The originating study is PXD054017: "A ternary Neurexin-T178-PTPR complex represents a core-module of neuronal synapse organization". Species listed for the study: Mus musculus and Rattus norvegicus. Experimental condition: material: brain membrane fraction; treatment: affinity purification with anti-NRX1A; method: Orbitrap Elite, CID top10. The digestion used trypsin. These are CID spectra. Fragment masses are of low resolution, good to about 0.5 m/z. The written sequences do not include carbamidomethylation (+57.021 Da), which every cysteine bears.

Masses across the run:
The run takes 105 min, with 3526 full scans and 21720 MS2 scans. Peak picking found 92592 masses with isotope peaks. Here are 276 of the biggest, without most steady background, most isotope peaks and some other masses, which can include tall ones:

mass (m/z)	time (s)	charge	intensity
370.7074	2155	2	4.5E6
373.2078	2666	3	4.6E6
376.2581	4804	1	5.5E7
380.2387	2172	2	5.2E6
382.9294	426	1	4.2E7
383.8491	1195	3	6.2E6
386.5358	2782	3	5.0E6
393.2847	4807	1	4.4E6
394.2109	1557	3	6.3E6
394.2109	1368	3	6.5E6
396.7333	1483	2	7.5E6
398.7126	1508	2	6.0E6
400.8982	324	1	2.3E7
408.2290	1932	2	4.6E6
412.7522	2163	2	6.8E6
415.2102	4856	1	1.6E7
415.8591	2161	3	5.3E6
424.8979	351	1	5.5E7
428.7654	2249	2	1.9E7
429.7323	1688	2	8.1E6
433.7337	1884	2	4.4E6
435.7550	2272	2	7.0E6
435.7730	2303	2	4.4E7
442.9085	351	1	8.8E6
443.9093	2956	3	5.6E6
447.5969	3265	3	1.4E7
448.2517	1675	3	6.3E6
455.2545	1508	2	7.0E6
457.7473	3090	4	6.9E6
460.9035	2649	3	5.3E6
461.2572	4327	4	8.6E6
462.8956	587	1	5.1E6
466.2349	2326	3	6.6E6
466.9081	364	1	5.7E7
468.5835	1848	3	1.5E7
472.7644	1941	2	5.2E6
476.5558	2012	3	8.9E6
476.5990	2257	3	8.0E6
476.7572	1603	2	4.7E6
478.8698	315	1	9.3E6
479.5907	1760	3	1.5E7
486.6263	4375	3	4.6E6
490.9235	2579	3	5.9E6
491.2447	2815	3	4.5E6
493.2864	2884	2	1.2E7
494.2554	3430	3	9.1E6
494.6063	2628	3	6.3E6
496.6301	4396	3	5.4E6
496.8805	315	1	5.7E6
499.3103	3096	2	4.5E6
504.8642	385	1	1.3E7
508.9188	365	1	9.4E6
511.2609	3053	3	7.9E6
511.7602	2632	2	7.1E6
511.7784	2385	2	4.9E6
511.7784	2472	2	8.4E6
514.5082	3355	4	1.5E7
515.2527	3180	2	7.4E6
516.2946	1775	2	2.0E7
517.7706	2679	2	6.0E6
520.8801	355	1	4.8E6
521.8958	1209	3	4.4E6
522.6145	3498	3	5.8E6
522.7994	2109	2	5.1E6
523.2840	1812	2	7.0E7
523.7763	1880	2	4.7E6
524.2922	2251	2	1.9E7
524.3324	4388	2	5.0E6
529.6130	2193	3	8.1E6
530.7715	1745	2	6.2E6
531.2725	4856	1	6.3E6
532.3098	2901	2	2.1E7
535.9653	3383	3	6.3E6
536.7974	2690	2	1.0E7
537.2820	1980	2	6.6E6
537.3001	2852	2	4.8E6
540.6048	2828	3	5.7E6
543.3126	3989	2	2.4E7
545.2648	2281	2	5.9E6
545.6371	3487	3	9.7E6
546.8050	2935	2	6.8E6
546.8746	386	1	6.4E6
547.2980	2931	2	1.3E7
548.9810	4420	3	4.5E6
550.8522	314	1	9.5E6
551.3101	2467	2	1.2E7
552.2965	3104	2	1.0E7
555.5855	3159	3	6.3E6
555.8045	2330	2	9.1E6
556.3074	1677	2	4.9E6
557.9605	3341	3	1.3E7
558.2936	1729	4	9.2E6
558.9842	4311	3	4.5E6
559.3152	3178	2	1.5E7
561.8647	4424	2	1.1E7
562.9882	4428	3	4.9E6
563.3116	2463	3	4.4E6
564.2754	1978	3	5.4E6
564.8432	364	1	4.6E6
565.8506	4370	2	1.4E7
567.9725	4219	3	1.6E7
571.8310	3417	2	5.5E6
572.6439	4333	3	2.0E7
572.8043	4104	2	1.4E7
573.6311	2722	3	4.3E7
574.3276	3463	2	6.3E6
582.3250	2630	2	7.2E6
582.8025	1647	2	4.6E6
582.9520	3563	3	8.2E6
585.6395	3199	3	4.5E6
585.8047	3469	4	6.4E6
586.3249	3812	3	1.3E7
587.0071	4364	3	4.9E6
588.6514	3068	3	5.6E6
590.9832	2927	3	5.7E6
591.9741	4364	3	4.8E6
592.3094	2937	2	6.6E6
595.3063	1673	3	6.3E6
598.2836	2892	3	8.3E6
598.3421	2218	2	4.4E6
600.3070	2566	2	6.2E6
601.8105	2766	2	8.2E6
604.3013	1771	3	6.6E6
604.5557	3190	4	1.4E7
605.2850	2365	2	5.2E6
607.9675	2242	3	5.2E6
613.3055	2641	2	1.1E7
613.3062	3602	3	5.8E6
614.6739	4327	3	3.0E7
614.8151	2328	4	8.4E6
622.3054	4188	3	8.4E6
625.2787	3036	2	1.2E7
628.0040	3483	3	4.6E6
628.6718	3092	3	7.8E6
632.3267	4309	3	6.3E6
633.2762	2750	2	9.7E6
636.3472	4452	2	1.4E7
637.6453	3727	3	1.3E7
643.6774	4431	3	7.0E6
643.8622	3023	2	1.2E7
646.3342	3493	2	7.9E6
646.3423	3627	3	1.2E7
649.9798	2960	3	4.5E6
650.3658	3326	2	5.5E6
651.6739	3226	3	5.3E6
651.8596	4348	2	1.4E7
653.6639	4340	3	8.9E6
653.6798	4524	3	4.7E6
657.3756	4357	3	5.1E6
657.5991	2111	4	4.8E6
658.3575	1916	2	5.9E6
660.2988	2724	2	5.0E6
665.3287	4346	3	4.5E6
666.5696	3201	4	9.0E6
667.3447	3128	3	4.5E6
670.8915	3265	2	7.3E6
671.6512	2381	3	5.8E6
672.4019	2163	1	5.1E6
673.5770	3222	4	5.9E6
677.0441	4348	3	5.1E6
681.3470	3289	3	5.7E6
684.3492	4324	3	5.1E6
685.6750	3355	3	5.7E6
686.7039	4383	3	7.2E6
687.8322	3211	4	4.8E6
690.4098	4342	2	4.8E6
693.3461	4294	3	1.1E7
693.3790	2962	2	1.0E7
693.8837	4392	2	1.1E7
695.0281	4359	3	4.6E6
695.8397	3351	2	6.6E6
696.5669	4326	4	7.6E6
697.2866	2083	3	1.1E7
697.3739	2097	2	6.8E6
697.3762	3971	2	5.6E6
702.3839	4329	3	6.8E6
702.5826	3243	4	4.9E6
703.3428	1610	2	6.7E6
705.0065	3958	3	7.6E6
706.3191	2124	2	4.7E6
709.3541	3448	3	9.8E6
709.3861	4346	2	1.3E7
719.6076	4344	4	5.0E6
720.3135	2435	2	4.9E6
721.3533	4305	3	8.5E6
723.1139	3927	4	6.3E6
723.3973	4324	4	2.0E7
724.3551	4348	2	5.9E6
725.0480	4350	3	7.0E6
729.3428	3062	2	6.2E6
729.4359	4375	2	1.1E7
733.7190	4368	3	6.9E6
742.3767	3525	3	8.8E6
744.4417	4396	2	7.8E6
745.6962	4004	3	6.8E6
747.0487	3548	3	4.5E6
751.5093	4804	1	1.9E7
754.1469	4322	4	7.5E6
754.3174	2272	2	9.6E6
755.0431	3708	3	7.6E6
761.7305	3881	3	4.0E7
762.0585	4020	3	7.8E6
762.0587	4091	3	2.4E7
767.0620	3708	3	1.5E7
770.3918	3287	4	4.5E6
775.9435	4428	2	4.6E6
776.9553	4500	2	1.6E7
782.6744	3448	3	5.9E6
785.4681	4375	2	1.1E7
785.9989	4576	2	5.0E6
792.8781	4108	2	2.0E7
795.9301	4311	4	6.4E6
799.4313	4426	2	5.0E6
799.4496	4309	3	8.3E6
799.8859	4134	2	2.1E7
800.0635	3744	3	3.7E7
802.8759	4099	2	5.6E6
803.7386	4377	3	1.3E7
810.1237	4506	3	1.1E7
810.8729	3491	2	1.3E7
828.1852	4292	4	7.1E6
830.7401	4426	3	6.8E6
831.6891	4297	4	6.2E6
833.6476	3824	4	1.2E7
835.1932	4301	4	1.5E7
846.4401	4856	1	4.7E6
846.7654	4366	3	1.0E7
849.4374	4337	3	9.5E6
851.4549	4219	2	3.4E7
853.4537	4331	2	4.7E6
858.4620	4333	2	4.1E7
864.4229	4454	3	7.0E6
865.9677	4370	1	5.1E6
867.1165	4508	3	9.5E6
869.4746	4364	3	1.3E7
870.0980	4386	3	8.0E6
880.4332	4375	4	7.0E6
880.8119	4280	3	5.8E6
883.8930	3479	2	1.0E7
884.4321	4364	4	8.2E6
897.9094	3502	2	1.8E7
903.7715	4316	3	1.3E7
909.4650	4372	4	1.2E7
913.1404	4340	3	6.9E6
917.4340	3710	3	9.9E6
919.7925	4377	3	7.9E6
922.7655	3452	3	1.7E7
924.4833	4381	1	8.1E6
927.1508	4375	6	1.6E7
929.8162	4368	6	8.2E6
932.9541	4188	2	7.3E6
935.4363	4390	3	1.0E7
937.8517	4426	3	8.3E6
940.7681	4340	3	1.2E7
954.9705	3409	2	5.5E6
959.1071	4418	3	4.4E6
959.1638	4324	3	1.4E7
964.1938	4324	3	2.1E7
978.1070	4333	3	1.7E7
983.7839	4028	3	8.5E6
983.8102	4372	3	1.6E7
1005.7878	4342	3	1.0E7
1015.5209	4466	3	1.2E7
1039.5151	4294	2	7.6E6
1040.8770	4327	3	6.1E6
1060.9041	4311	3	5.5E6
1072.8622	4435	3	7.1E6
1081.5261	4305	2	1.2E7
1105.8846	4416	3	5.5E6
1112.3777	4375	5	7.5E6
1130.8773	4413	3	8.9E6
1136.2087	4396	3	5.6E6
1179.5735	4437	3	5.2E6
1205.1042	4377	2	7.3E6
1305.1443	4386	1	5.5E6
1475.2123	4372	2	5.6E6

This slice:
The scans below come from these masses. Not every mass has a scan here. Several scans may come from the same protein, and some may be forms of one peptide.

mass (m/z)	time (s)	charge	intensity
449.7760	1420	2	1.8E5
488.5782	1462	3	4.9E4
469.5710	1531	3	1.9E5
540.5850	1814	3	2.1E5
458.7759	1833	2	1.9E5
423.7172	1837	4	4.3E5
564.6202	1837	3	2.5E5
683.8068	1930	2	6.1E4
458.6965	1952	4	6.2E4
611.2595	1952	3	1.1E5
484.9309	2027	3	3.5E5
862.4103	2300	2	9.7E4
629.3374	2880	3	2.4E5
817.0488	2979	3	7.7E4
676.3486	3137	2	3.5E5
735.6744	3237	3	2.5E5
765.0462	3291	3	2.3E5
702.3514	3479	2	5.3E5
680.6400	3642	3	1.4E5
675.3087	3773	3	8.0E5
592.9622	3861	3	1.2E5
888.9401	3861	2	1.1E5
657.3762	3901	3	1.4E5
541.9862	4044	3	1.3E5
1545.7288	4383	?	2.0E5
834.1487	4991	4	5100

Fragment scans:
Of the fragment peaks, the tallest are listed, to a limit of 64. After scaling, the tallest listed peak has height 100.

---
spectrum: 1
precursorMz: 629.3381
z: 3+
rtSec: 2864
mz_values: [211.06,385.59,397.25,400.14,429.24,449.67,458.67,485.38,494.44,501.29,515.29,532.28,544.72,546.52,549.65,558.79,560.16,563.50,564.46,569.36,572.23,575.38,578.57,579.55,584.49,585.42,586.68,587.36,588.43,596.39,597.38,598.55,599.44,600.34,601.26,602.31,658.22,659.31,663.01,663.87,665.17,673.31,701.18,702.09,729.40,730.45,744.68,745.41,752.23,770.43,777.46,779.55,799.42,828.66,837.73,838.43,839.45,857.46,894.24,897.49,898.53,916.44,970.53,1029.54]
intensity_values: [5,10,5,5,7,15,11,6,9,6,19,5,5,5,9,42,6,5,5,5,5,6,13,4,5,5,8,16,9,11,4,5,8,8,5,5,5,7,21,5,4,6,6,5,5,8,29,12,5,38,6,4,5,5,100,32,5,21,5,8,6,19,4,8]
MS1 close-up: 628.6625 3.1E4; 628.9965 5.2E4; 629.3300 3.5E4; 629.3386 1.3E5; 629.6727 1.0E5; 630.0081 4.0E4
Sequences that fit: {"M[Oxidation]ERPSISVISPTSPGALK": 0.90}
From: Regulating synaptic membrane exocytosis protein 1 (Rims1, Q99NE5)
Explained peaks: {"b10 2+": 558.79, "y8": 770.43, "y9": 857.46, "b9 2+": 515.29, "b8": 916.44, "b8 2+": 458.67, "b5-NH3": 600.34, "b9": 1029.54, "b6": 730.45, "y9 2+": 429.24, "y5": 485.38, "y7": 673.31, "b7-H2O": 799.42, "y10": 970.53}

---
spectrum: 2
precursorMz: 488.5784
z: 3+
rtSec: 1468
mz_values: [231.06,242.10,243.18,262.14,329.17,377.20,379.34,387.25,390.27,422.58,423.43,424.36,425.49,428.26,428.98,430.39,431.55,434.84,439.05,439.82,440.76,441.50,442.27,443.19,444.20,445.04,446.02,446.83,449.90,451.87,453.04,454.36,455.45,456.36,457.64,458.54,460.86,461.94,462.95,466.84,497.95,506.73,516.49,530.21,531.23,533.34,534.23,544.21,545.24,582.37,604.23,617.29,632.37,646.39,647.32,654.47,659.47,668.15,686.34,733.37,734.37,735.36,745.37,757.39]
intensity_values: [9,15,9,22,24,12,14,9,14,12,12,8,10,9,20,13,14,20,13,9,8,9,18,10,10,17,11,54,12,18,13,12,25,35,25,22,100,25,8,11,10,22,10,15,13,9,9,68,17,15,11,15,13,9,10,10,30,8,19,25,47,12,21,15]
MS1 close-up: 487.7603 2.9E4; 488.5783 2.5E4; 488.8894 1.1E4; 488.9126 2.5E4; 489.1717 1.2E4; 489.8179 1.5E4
Sequences that fit: {"GRSQDYPDRLEK": 0.98}
From: Regulating synaptic membrane exocytosis protein 1 (Rims1, Q99NE5)
Explained peaks: {"y7 2+": 460.86, "b5": 544.21, "b11 2+": 659.47, "y9 2+": 582.37, "y6": 757.39, "y6 2+": 379.34}

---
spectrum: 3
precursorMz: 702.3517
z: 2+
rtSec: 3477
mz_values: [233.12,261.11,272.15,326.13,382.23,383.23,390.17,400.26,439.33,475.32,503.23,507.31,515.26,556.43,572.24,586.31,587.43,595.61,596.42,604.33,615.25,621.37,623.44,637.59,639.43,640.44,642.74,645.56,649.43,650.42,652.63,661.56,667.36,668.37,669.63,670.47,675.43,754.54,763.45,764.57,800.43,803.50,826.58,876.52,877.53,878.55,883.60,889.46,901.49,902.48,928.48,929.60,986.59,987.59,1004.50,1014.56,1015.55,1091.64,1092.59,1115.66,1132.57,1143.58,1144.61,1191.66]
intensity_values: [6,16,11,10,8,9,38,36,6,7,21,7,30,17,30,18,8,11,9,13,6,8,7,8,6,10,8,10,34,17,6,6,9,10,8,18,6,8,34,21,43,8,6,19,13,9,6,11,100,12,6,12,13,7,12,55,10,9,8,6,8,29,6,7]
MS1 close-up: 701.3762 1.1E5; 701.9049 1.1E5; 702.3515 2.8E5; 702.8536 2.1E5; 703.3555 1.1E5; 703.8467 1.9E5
Sequences that fit: {"M[Oxidation]LEITVWDQPR": 0.99}
From: Regulating synaptic membrane exocytosis protein 1 (Rims1, Q99NE5)
Explained peaks: {"y7": 901.49, "y8": 1014.56, "y6": 800.43, "b3": 390.17, "y3": 400.26, "y4": 515.26, "y9 2+": 572.24, "y9": 1143.58, "b4": 503.23, "b5-H2O": 586.31, "b2": 261.11, "b5": 604.33, "y7 isotope": 902.48, "b8": 1004.50, "y2": 272.15, "b7": 889.46, "y8 isotope": 1015.55, "y3-NH3": 383.23, "b9": 1132.57, "y3-H2O": 382.23, "b5-H2O isotope": 587.43, "a4": 475.32, "a2": 233.12, "y7-H2O": 883.60, "b9-NH3": 1115.66, "a6": 675.43, "y9 isotope": 1144.61}

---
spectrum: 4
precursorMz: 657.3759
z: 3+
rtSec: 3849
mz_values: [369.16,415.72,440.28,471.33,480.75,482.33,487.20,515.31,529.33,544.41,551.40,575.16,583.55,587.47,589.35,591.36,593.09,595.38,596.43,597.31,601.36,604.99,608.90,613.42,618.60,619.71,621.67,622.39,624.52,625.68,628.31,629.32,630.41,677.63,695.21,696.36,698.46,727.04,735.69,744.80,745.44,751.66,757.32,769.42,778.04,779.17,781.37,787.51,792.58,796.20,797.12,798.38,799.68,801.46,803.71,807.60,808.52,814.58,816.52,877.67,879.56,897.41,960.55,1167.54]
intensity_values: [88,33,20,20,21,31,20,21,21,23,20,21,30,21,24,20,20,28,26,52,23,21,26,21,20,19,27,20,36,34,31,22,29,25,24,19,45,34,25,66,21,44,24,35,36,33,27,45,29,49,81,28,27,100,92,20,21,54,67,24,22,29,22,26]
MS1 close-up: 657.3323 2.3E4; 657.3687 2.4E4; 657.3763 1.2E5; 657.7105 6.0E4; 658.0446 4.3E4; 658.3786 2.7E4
Sequences that fit: {"VGHQLIVNVLQATDLPPR": 0.90}
From: Regulating synaptic membrane exocytosis protein 1 (Rims1, Q99NE5)
Explained peaks: {"b15 2+": 801.46, "y3": 369.16, "b14 2+": 744.80, "y5": 597.31, "y6": 698.46, "y17 3+": 624.52, "y7": 769.42, "y4": 482.33, "b15-H2O 2+": 792.58, "y8": 897.41, "b6-H2O": 630.41, "b11 2+": 601.36, "b9": 960.55, "b9 2+": 480.75}

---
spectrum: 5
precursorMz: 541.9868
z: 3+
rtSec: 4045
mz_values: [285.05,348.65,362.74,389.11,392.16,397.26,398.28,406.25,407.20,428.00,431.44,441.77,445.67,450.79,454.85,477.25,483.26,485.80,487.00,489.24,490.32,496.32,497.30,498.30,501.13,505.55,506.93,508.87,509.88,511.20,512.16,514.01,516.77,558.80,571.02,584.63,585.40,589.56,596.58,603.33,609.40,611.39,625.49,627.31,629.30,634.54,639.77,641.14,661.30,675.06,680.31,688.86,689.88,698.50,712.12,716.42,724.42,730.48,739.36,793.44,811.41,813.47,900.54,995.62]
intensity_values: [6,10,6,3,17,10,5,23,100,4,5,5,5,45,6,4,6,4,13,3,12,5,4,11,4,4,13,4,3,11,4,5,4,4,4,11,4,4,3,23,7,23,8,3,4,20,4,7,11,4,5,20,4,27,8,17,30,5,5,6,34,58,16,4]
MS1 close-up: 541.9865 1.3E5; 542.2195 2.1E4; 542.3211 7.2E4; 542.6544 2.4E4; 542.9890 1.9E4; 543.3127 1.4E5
Sequences that fit: {"FHGVAVLSPLLTIEK": 0.99}
From: Centriolar coiled-coil protein of 110 kDa (Ccp110, Q7TSH4)
Explained peaks: {"y7 2+": 407.20, "y7": 813.47, "y8 2+": 450.79, "b8": 811.41, "b7": 724.42, "y6-H2O": 698.50, "b8 2+": 406.25, "b6": 611.39, "y5": 603.33, "y6": 716.42, "y8": 900.54, "y4": 490.32, "y9-H2O 2+": 498.30, "b10 2+": 511.20, "b8-H2O 2+": 397.26, "b7 2+": 362.74, "b8-H2O": 793.44, "b9 2+": 454.85, "b2": 285.05, "y9-H2O": 995.62, "b13 2+": 675.06}

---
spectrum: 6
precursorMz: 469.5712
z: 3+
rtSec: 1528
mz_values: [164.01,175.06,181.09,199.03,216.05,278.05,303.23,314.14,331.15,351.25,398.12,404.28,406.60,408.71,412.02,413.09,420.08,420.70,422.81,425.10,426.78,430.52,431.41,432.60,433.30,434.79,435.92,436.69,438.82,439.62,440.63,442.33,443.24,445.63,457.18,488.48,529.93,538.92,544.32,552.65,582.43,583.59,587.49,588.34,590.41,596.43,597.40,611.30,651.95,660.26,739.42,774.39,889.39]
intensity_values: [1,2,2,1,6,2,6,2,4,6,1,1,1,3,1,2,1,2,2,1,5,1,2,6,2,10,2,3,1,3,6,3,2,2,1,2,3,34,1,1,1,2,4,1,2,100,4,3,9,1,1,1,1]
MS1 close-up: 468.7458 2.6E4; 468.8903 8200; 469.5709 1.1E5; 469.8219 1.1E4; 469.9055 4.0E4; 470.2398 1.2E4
Sequences that fit: {"SQDYPDRLEKR": 0.99}
From: Regulating synaptic membrane exocytosis protein 1 (Rims1, Q99NE5)
Explained peaks: {"y9 2+": 596.43, "y8 2+": 538.92, "y10-H2O 3+": 434.79, "b2": 216.05, "y10 3+": 440.63, "y5 2+": 351.25, "y9-H2O 2+": 587.49, "b3": 331.15, "y6 2+": 408.71, "y8-H2O 2+": 529.93, "y1": 175.06}

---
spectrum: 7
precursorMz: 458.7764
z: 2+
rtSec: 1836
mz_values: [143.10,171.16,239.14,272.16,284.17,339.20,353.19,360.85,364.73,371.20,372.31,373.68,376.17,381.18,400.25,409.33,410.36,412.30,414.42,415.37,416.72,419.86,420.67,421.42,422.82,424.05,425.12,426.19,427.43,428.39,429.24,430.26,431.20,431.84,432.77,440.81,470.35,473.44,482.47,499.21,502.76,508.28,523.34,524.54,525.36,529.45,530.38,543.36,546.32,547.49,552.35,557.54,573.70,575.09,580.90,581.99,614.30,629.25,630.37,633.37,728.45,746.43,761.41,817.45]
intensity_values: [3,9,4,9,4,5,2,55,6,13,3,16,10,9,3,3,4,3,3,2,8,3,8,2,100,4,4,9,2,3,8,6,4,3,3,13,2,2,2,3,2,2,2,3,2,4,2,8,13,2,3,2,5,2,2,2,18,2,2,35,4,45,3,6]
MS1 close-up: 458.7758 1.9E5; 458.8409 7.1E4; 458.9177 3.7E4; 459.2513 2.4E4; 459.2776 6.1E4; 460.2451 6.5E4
Sequences that fit: {"VALSVATQK": 0.99}
From: Centriolar coiled-coil protein of 110 kDa (Ccp110, Q7TSH4)
Explained peaks: {"y7": 746.43, "y6": 633.37, "y7 2+": 373.68, "y5": 546.32, "b4": 371.20, "y3": 376.17, "b2": 171.16, "y4-H2O": 429.24, "y8": 817.45, "y7-H2O": 728.45, "b3": 284.17, "b4 isotope": 372.31, "a2": 143.10, "b4-H2O": 353.19, "b6-H2O": 523.34, "y5 isotope": 547.49, "b5": 470.35}

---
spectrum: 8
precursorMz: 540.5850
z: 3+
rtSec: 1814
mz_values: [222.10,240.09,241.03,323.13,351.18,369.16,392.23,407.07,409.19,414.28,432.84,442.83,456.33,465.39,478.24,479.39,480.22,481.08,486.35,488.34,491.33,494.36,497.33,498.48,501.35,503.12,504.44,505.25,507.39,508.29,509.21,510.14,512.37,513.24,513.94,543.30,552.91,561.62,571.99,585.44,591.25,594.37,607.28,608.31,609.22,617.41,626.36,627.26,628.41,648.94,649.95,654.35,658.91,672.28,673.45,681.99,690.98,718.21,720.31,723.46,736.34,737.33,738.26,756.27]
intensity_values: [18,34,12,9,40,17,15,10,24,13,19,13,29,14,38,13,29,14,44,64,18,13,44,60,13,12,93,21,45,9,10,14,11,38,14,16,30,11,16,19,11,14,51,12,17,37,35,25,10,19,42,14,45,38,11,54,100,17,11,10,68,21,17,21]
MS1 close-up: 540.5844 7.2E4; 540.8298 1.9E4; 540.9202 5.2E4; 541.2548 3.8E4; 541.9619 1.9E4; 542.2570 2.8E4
Sequences that fit: {"[Gln->pyro-Glu]-QKEEEEKEEAM[Oxidation]LK": 0.99}
From: Regulating synaptic membrane exocytosis protein 1 (Rims1, Q99NE5)
Explained peaks: {"y11 2+": 690.98, "y6": 736.34, "y5": 607.28, "b8 2+": 507.39, "y8 2+": 497.33, "b3-H2O": 351.18, "y4": 478.24, "y10 2+": 626.36, "b2": 240.09, "b4-H2O": 480.22, "b6": 756.27, "y7 2+": 432.84, "b2-H2O": 222.10, "b5-H2O": 609.22, "b3": 369.16, "b9 2+": 571.99, "b7 2+": 442.83, "y4 isotope": 479.39, "y5 isotope": 608.31}

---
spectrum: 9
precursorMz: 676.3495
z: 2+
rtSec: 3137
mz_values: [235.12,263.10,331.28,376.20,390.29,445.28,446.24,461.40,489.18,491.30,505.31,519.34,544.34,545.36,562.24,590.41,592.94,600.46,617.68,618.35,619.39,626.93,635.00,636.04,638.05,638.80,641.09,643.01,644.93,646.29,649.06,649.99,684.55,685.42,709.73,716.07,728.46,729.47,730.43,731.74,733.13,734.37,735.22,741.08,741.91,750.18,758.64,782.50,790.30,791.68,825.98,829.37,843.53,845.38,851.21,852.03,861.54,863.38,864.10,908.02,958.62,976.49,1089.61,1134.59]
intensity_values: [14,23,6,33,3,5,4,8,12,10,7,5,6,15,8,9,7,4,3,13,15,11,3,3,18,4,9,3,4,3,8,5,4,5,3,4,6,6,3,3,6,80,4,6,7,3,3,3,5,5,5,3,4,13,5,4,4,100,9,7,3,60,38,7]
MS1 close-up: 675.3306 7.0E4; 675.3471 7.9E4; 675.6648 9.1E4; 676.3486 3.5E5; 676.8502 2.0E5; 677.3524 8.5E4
Sequences that fit: {"VYLLEN[Deamidated]GACIAK": 0.99}
From: Regulating synaptic membrane exocytosis protein 1 (Rims1, Q99NE5)
Explained peaks: {"y8": 863.38, "y7": 734.37, "y9": 976.49, "y10": 1089.61, "b3": 376.20, "b2": 263.10, "y6": 619.39, "y10 2+ or y5-NH3": 545.36, "a2": 235.12, "y8-H2O": 845.38, "b5": 618.35, "b4 or y9 2+": 489.18, "y11 2+": 626.93, "y4": 491.30, "a5": 590.41, "y5": 562.24, "a4": 461.40, "b10": 1134.59, "y5-H2O": 544.34, "y3": 331.28, "b8": 861.54, "b5-H2O": 600.46, "y7 isotope": 735.22}

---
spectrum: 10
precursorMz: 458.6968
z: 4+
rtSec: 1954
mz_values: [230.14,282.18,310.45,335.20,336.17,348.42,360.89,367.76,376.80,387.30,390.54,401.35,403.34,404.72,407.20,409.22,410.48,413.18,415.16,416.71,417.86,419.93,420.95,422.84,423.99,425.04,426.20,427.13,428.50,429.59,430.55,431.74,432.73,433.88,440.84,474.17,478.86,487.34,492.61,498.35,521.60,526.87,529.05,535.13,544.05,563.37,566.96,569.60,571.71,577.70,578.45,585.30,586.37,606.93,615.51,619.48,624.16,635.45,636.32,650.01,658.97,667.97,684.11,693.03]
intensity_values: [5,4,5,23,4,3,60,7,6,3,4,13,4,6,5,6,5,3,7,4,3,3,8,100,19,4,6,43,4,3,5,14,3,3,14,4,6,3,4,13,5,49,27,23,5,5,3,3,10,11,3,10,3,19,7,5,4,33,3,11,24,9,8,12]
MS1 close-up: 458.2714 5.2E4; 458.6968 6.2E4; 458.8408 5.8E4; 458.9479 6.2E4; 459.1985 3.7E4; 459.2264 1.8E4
Sequences that fit: {"TKFADGCGHLCSYCR": 0.99}
From: Regulating synaptic membrane exocytosis protein 1 (Rims1, Q99NE5)
Explained peaks: {"y8 2+": 526.87, "y10 2+": 635.45, "b12-H2O 2+": 658.97, "y2": 335.20, "y9 2+": 606.93, "y3 or y7 2+": 498.35, "y11 2+": 693.03, "y14 3+": 577.70, "y4": 585.30, "b12 2+": 667.97, "b2": 230.14, "b5": 563.37, "y4 isotope": 586.37}

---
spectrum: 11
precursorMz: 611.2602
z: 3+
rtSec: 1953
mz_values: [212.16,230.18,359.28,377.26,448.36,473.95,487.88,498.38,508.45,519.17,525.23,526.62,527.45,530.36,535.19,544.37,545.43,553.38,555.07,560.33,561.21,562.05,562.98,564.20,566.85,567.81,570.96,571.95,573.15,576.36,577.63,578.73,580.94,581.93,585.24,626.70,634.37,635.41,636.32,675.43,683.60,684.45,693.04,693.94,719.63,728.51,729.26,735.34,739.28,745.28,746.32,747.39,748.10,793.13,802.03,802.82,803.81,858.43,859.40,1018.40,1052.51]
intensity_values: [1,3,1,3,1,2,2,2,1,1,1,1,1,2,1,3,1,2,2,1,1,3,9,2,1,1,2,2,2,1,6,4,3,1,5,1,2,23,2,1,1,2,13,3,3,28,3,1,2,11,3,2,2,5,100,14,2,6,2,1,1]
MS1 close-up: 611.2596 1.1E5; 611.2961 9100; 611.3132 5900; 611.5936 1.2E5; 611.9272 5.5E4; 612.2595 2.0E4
Same neutral mass as scan 10, at another charge and at about the same time. Recurring here: that scan's b2, y4, y10 2+, y11 2+ and y14 3+.
Sequences that fit: {"TKFADGCGHLCSYCR": 0.99}
From: Regulating synaptic membrane exocytosis protein 1 (Rims1, Q99NE5)
Explained peaks: {"y13 2+": 802.03, "y12 2+": 728.51, "y10 2+": 635.41, "y11 2+": 693.04, "y5": 745.28, "y14 3+": 577.63, "y6": 858.43, "y4": 585.24, "b3": 377.26, "b2": 230.18, "b10 2+": 544.37, "y5 isotope": 746.32, "y6 isotope": 859.40}

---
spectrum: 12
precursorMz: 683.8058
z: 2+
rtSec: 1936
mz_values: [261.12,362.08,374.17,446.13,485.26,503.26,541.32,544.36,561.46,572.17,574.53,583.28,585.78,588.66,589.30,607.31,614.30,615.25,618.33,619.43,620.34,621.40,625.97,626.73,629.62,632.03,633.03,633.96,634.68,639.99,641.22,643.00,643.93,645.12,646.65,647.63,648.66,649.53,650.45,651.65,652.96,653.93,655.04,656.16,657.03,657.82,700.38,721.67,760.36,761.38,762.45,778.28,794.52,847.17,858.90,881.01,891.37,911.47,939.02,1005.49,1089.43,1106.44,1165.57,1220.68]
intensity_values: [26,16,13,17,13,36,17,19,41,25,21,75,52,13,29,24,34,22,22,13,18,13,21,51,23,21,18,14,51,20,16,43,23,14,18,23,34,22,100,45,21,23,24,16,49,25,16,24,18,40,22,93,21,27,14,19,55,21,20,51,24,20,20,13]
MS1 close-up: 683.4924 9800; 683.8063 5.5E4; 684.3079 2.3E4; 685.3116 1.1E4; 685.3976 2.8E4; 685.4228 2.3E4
Sequences that fit: {"NSCNLQM[Oxidation]ELNK": 0.99}
From: Centriolar coiled-coil protein of 110 kDa (Ccp110, Q7TSH4)
Explained peaks: {"y5": 650.45, "y6": 778.28, "y9 2+": 583.28, "y7": 891.37, "y10 2+": 626.73, "y8": 1005.49, "y5 isotope": 651.65, "y4": 503.26, "b5": 589.30, "y2": 261.12, "b5-NH3": 572.17, "b9-NH3": 1089.43, "y9": 1165.57, "b9": 1106.44, "y6-H2O": 760.36, "b3": 362.08, "y4-H2O": 485.26, "y3": 374.17, "b10": 1220.68}

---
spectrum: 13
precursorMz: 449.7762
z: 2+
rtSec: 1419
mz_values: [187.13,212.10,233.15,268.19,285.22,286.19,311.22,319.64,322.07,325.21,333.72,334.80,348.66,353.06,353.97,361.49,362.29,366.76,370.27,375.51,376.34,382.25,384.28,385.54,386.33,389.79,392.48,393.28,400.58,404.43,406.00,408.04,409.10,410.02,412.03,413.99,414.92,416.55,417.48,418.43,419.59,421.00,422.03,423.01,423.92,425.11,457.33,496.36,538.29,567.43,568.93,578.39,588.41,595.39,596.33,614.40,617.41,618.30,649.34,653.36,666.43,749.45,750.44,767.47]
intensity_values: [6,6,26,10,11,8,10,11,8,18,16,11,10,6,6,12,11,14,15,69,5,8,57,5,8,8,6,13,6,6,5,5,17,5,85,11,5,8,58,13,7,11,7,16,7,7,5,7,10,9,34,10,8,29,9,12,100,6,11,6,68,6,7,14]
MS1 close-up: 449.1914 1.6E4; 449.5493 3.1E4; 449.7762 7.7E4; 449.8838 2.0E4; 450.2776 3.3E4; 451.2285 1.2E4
Sequences that fit: {"KRPNVATI": 0.99}
From: Centriolar coiled-coil protein of 110 kDa (Ccp110, Q7TSH4)
Explained peaks: {"b6": 666.43, "b7 2+": 384.28, "b5": 595.39, "y2": 233.15, "b7": 767.47, "y6": 614.40, "b6-NH3": 649.34, "b2": 285.22, "b2-NH3": 268.19, "b5-NH3": 578.39, "a5": 567.43, "b3": 382.25, "b4": 496.36, "b7-NH3": 750.44, "b7-H2O": 749.45}

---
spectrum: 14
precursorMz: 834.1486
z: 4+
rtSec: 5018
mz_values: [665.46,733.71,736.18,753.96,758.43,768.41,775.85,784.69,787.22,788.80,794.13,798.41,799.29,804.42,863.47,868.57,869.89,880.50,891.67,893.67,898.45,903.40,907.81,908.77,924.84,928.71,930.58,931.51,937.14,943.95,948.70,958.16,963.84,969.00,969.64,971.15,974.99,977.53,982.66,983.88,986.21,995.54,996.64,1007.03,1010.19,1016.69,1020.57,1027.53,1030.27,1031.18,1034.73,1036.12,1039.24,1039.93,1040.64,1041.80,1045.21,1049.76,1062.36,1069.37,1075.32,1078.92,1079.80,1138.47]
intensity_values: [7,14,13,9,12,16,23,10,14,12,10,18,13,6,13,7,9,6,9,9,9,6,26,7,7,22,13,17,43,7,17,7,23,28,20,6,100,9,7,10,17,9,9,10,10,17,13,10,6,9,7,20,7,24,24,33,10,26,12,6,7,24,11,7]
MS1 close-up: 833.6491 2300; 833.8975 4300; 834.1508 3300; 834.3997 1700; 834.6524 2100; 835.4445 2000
Sequences that fit: unassigned

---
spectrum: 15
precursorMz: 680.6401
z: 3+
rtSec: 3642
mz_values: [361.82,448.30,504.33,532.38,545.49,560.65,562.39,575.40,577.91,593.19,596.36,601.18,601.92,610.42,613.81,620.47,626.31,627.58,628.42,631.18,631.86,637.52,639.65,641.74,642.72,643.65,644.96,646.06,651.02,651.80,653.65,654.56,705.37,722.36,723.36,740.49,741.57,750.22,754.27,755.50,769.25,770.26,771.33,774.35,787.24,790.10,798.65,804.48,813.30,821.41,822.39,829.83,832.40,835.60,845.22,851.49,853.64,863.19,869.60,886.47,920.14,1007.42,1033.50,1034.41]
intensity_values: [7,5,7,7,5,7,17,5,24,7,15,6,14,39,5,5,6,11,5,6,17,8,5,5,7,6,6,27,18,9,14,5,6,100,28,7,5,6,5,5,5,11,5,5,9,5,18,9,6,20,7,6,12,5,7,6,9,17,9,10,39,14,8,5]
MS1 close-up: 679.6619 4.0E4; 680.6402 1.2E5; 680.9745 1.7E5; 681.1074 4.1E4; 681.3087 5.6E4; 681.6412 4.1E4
Sequences that fit: {"SNNEDKVVM[Oxidation]WVCNLCR": 0.99}
From: Regulating synaptic membrane exocytosis protein 1 (Rims1, Q99NE5)
Explained peaks: {"y5": 722.36, "b10 2+": 610.42, "y14 2+": 920.14, "y5 isotope": 723.36, "y8 2+": 577.91, "y6": 821.41, "b11-H2O 2+": 651.02, "y12 2+": 798.65, "y4": 562.39, "y13 2+": 863.19, "y7": 1007.42, "y9 2+": 627.58, "b8": 886.47, "y6-NH3": 804.48, "b14 2+": 853.64, "b9": 1033.50, "y6 isotope": 822.39, "y3": 448.30, "b9 isotope": 1034.41}

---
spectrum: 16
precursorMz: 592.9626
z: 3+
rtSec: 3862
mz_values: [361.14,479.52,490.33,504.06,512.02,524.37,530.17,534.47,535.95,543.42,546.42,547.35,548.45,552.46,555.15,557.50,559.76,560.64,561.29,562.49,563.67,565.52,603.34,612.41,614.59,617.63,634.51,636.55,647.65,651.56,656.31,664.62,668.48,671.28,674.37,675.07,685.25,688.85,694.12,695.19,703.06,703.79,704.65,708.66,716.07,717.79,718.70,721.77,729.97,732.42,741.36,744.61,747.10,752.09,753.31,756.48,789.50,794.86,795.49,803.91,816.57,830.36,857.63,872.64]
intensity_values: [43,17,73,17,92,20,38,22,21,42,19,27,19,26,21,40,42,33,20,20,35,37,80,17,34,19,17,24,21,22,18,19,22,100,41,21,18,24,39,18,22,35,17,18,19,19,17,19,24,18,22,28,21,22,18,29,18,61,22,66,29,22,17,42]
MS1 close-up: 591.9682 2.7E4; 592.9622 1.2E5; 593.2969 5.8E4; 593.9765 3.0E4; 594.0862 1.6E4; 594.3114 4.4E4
Sequences that fit: {"AVTTDVSDLNSALEWR": 0.99}
From: Centriolar coiled-coil protein of 110 kDa (Ccp110, Q7TSH4)
Explained peaks: {"y4": 603.34, "y3": 490.33, "y14 2+": 803.91, "y2": 361.14, "b11-H2O 2+ or y9-H2O 2+": 543.42, "y5 or b7": 674.37, "y9 2+ or b11 2+": 552.46, "y12 2+": 703.06, "b7-H2O or y5-H2O": 656.31}

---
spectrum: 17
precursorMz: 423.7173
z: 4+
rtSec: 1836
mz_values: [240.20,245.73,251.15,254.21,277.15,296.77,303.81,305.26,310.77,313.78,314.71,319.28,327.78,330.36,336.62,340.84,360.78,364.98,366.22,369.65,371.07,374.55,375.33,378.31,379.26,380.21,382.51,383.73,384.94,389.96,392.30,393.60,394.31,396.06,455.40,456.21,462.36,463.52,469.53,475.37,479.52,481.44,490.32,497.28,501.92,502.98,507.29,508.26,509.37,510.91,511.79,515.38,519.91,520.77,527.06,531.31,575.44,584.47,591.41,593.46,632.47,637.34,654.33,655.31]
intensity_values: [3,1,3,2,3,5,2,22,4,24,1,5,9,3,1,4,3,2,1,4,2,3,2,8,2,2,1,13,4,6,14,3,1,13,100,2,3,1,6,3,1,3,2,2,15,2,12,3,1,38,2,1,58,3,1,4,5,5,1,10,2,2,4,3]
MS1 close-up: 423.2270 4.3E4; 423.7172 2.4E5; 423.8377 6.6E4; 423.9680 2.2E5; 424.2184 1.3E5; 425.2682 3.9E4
Sequences that fit: {"LHQQFESYKEQVR": 0.99}
From: Regulating synaptic membrane exocytosis protein 1 (Rims1, Q99NE5)
Explained peaks: {"y7 2+": 455.40, "y8 2+": 519.91, "y8-H2O 2+": 510.91, "b6 2+": 392.30, "y9 3+": 396.06, "b4": 507.29, "y9 2+": 593.46, "b5 2+": 327.78, "y4": 531.31, "b5": 654.33, "b2": 251.15, "b4 isotope": 508.26}

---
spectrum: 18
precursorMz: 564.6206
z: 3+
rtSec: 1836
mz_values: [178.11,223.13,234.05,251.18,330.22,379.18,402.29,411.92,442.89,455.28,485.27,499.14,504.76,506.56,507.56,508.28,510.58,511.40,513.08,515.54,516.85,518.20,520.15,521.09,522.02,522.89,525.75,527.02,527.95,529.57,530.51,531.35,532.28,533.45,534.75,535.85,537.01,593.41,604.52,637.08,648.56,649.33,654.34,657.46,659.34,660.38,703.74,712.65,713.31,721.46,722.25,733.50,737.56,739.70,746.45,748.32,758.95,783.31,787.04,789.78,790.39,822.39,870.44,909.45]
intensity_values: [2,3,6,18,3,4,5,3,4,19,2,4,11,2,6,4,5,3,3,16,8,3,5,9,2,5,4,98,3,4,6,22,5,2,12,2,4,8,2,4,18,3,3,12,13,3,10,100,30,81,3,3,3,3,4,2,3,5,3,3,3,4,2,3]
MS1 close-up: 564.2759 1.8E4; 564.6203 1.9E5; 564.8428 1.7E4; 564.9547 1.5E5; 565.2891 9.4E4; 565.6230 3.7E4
Same neutral mass as scan 17, in a different charge state and at about the same time. Shared peaks include that scan's b2, b5, y4, y7 2+ and y9 2+.
Sequences that fit: {"LHQQFESYKEQVR": 0.99}
From: Regulating synaptic membrane exocytosis protein 1 (Rims1, Q99NE5)
Explained peaks: {"y11-H2O 2+": 712.65, "y12 3+": 527.02, "y11 2+": 721.46, "y4": 531.35, "y7 2+": 455.28, "y10-H2O 2+": 648.56, "b2": 251.18, "y5": 659.34, "y10 2+": 657.46, "y12-H2O 3+": 521.09, "y9 2+": 593.41, "y3": 402.29, "b6": 783.31, "y4 isotope": 532.28, "y6": 822.39, "b3": 379.18, "b5": 654.34, "y5 isotope": 660.38, "y6 2+": 411.92, "y7": 909.45, "b7": 870.44}

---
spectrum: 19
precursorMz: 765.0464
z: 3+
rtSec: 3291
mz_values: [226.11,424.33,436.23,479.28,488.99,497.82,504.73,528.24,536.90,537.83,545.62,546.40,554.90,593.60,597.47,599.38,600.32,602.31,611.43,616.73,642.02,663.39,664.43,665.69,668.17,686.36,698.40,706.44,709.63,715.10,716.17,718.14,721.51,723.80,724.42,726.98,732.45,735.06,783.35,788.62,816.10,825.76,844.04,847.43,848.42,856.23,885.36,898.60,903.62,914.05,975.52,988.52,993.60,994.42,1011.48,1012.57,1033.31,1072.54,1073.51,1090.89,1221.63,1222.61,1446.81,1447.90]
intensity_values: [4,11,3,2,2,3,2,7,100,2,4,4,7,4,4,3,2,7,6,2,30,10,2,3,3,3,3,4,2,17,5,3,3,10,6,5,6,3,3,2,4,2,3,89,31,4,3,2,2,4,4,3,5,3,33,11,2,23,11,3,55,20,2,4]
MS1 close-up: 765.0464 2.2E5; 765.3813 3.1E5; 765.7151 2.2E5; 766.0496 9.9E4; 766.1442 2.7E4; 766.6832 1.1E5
Sequences that fit: {"LQTHDESSLPLPQPSPFM[Oxidation]PR": 0.90}
From: Regulating synaptic membrane exocytosis protein 1 (Rims1, Q99NE5)
Explained peaks: {"y9 2+": 536.90, "y7": 847.43, "b11": 1221.63, "b9 or b18 2+": 1011.48, "y7 isotope": 848.42, "y11 2+": 642.02, "y9": 1072.54, "b11 isotope": 1222.61, "b13-H2O 2+": 715.10, "y7 2+": 424.33, "y9 isotope": 1073.51, "b13 2+": 723.80, "y5": 663.39, "b10 2+": 554.90, "y6-H2O": 732.45, "b6": 724.42, "b11 2+": 611.43, "y8": 975.52, "b15 2+": 816.10, "y12 2+": 698.40, "a7": 783.35, "b13": 1446.81, "y5 isotope": 664.43}

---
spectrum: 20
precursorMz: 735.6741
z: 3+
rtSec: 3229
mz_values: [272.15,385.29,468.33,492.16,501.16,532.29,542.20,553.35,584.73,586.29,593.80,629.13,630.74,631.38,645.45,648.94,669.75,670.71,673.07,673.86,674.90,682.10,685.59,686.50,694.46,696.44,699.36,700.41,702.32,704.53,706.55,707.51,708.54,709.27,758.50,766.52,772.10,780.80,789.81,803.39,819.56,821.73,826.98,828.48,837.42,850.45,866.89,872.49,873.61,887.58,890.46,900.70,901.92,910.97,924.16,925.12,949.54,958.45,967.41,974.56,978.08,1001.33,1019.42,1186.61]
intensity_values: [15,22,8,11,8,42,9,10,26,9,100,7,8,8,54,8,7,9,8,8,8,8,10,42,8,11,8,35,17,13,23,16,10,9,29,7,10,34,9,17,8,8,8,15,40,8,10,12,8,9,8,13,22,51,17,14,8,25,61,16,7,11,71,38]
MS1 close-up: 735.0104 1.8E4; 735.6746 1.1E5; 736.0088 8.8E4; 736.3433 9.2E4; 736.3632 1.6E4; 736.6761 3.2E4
Sequences that fit: {"HAESQYSSEPDSELLM[Oxidation]LPR": 0.99}
From: Regulating synaptic membrane exocytosis protein 1 (Rims1, Q99NE5)
Explained peaks: {"y10 2+": 593.80, "b9": 1019.42, "b17 2+": 967.41, "y5": 645.45, "b16 2+": 910.97, "y4": 532.29, "b15 2+": 837.42, "y10": 1186.61, "b14 2+": 780.80, "y6": 758.50, "b17-H2O 2+": 958.45, "y3": 385.29, "b16-H2O 2+": 901.92, "b7": 803.39, "y12 2+": 702.32, "y8": 974.56, "y2": 272.15, "b15-H2O 2+": 828.48, "b5": 553.35, "y7": 887.58, "b8": 890.46, "b6-NH3": 699.36, "y14 2+": 826.98}

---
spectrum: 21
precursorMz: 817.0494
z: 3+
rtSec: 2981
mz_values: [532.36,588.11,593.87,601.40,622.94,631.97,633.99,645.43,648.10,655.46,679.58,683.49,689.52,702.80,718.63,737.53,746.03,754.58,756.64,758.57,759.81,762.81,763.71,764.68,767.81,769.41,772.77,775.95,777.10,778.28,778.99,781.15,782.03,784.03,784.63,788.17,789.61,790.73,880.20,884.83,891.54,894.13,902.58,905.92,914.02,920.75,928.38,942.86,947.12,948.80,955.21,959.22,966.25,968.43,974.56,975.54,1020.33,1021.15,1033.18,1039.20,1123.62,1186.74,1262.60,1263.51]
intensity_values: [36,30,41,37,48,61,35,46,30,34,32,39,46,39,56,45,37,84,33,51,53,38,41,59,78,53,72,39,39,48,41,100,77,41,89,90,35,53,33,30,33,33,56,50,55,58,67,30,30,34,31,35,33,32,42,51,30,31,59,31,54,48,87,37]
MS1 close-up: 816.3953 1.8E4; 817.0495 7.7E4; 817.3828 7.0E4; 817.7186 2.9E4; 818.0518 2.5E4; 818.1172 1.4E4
Sequences that fit: {"SRHAESQYSSEPDSELLM[Oxidation]LPR isolated at M+1": 0.35, "SRHAESQ[Deamidated]YSSEPDSELLM[Oxidation]LPR": 0.25, "SR[Deamidated]HAESQYSSEPDSELLM[Oxidation]LPR": 0.10}
From: Regulating synaptic membrane exocytosis protein 1 (Rims1, Q99NE5), if the peptide is right
Explained peaks under the best match: {"b11": 1262.60, "b11 2+": 631.97, "b16 2+": 902.58, "y6": 758.57, "y10": 1186.74, "y5": 645.43, "y8": 974.56, "y10 2+": 593.87, "b11 isotope": 1263.51, "y4": 532.36, "b17 2+": 959.22}

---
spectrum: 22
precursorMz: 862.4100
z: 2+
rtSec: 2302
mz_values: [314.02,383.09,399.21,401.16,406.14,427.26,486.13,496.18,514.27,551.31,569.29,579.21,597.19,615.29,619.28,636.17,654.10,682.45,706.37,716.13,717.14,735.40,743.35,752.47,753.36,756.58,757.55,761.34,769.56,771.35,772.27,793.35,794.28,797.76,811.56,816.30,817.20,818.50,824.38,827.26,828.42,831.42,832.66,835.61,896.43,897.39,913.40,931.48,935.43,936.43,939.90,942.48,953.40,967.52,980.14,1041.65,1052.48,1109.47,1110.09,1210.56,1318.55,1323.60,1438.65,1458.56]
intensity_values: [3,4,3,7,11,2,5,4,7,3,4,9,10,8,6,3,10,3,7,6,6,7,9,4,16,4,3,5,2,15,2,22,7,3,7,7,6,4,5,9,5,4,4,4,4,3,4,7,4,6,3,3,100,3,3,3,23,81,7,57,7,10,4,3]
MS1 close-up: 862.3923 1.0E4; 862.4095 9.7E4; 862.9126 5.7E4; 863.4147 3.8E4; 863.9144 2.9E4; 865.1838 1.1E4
Sequences that fit: {"SPTDLTGVCSSNVSATK": 0.99}
From: Centriolar coiled-coil protein of 110 kDa (Ccp110, Q7TSH4)
Explained peaks: {"y9": 953.40, "y11": 1109.47, "y12": 1210.56, "y10": 1052.48, "y8": 793.35, "b8-H2O": 753.36, "b8": 771.35, "y4": 406.14, "b6-H2O": 597.19, "y13": 1323.60, "a8": 743.35, "b6": 615.29, "y8 isotope": 794.28, "b5": 514.27, "b9": 931.48, "b13": 1318.55, "y7": 706.37, "b4": 401.16, "y6": 619.28, "y9-NH3": 936.43, "a5": 486.13, "y14": 1438.65, "y9-H2O": 935.43, "b5-H2O": 496.18, "b4-H2O": 383.09, "b9-H2O": 913.40, "b15-H2O": 1458.56, "b8 isotope": 772.27}

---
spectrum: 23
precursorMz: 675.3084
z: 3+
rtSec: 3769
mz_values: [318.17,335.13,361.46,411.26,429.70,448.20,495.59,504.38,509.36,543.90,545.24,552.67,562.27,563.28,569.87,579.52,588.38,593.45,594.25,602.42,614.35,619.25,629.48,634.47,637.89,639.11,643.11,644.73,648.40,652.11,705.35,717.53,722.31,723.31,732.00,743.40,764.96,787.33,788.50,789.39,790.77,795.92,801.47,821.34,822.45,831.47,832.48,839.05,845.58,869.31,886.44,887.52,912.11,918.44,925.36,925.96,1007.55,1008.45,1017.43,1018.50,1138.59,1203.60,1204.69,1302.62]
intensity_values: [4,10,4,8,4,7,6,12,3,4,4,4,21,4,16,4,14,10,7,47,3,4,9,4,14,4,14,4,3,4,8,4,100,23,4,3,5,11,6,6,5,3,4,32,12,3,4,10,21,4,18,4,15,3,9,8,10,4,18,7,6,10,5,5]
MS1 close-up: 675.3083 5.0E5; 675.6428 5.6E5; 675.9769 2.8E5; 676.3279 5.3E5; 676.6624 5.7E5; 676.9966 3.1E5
Relative to scan 15, this peptide measures about 16.00 Da lighter. The peaks in common include scan 15's b8, y3, y4, y5, y6 and y7. Moved by the same mass, divided by the ion's charge: scan 15's b9 to 1017.43, b10 2+ to 602.42, b14 2+ to 845.58, y8 2+ to 569.87, y9 2+ to 619.25.
Sequences that fit: {"SNNEDKVVMWVCNLCR": 0.99}
From: Regulating synaptic membrane exocytosis protein 1 (Rims1, Q99NE5)
Explained peaks: {"y5": 722.31, "b10 2+": 602.42, "y6": 821.34, "y5 isotope": 723.31, "y4": 562.27, "b14 2+": 845.58, "b9": 1017.43, "b8": 886.44, "y8 2+": 569.87, "y14 2+": 912.11, "y7 2+": 504.38, "y6 isotope": 822.45, "b7": 787.33, "y2": 335.13, "b10-H2O 2+": 593.45, "b10": 1203.60, "y7": 1007.55, "b15 2+": 925.36, "y6 2+": 411.26, "y5-NH3": 705.35, "b9 isotope": 1018.50, "y3": 448.20, "b7 isotope": 788.50, "y8": 1138.59, "b10 isotope": 1204.69, "b11": 1302.62, "y4 isotope": 563.28, "y4-NH3": 545.24, "b8 isotope": 887.52, "y2-NH3": 318.17, "y7 isotope": 1008.45, "y9 2+": 619.25, "b12 2+": 732.00, "b9 2+": 509.36}

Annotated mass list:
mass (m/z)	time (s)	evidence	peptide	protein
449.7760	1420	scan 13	KRPNVATI	Ccp110
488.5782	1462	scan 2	GRSQDYPDRLEK	Rims1
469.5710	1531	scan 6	SQDYPDRLEKR	Rims1
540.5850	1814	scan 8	[Gln->pyro-Glu]-QKEEEEKEEAM[Oxidation]LK	Rims1
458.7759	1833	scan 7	VALSVATQK	Ccp110
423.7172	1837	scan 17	LHQQFESYKEQVR	Rims1
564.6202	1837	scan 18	LHQQFESYKEQVR	Rims1
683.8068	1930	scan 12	NSCNLQM[Oxidation]ELNK	Ccp110
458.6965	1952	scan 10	TKFADGCGHLCSYCR	Rims1
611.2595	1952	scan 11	TKFADGCGHLCSYCR	Rims1
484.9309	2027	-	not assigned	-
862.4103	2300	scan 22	SPTDLTGVCSSNVSATK	Ccp110
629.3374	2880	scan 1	M[Oxidation]ERPSISVISPTSPGALK	Rims1
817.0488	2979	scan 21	SRHAESQYSSEPDSELLM[Oxidation]LPR isolated at M+1 (only a guess)	Rims1, if the peptide is right
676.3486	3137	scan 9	VYLLEN[Deamidated]GACIAK	Rims1
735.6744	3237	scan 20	HAESQYSSEPDSELLM[Oxidation]LPR	Rims1
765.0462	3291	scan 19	LQTHDESSLPLPQPSPFM[Oxidation]PR	Rims1
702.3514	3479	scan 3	M[Oxidation]LEITVWDQPR	Rims1
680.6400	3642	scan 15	SNNEDKVVM[Oxidation]WVCNLCR	Rims1
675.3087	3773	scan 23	SNNEDKVVMWVCNLCR	Rims1
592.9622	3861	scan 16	AVTTDVSDLNSALEWR	Ccp110
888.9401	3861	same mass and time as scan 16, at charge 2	AVTTDVSDLNSALEWR	Ccp110
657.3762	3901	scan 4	VGHQLIVNVLQATDLPPR	Rims1
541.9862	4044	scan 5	FHGVAVLSPLLTIEK	Ccp110
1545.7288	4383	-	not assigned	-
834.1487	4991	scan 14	not assigned	-

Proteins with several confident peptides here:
- Scans 1, 2, 3, 4, 6, 8, 9, 10, 11, 15, 17, 18, 19, 20 and 23: 12 peptides of Regulating synaptic membrane exocytosis protein 1 (Rims1, Q99NE5). These scans cover residues 43-55, 107-119, 145-159, 174-189, 344-356, 554-571, 590-607, 662-672, 702-721, 842-860 and 1350-1361 of its 1463 residues. Scan 21 may belong here too.
- Scans 5, 7, 12, 13, 16 and 22: 6 peptides of Centriolar coiled-coil protein of 110 kDa (Ccp110, Q7TSH4). These scans cover residues 38-52, 426-442, 532-542, 695-710, 901-909 and 997-1004 of its 1004 residues.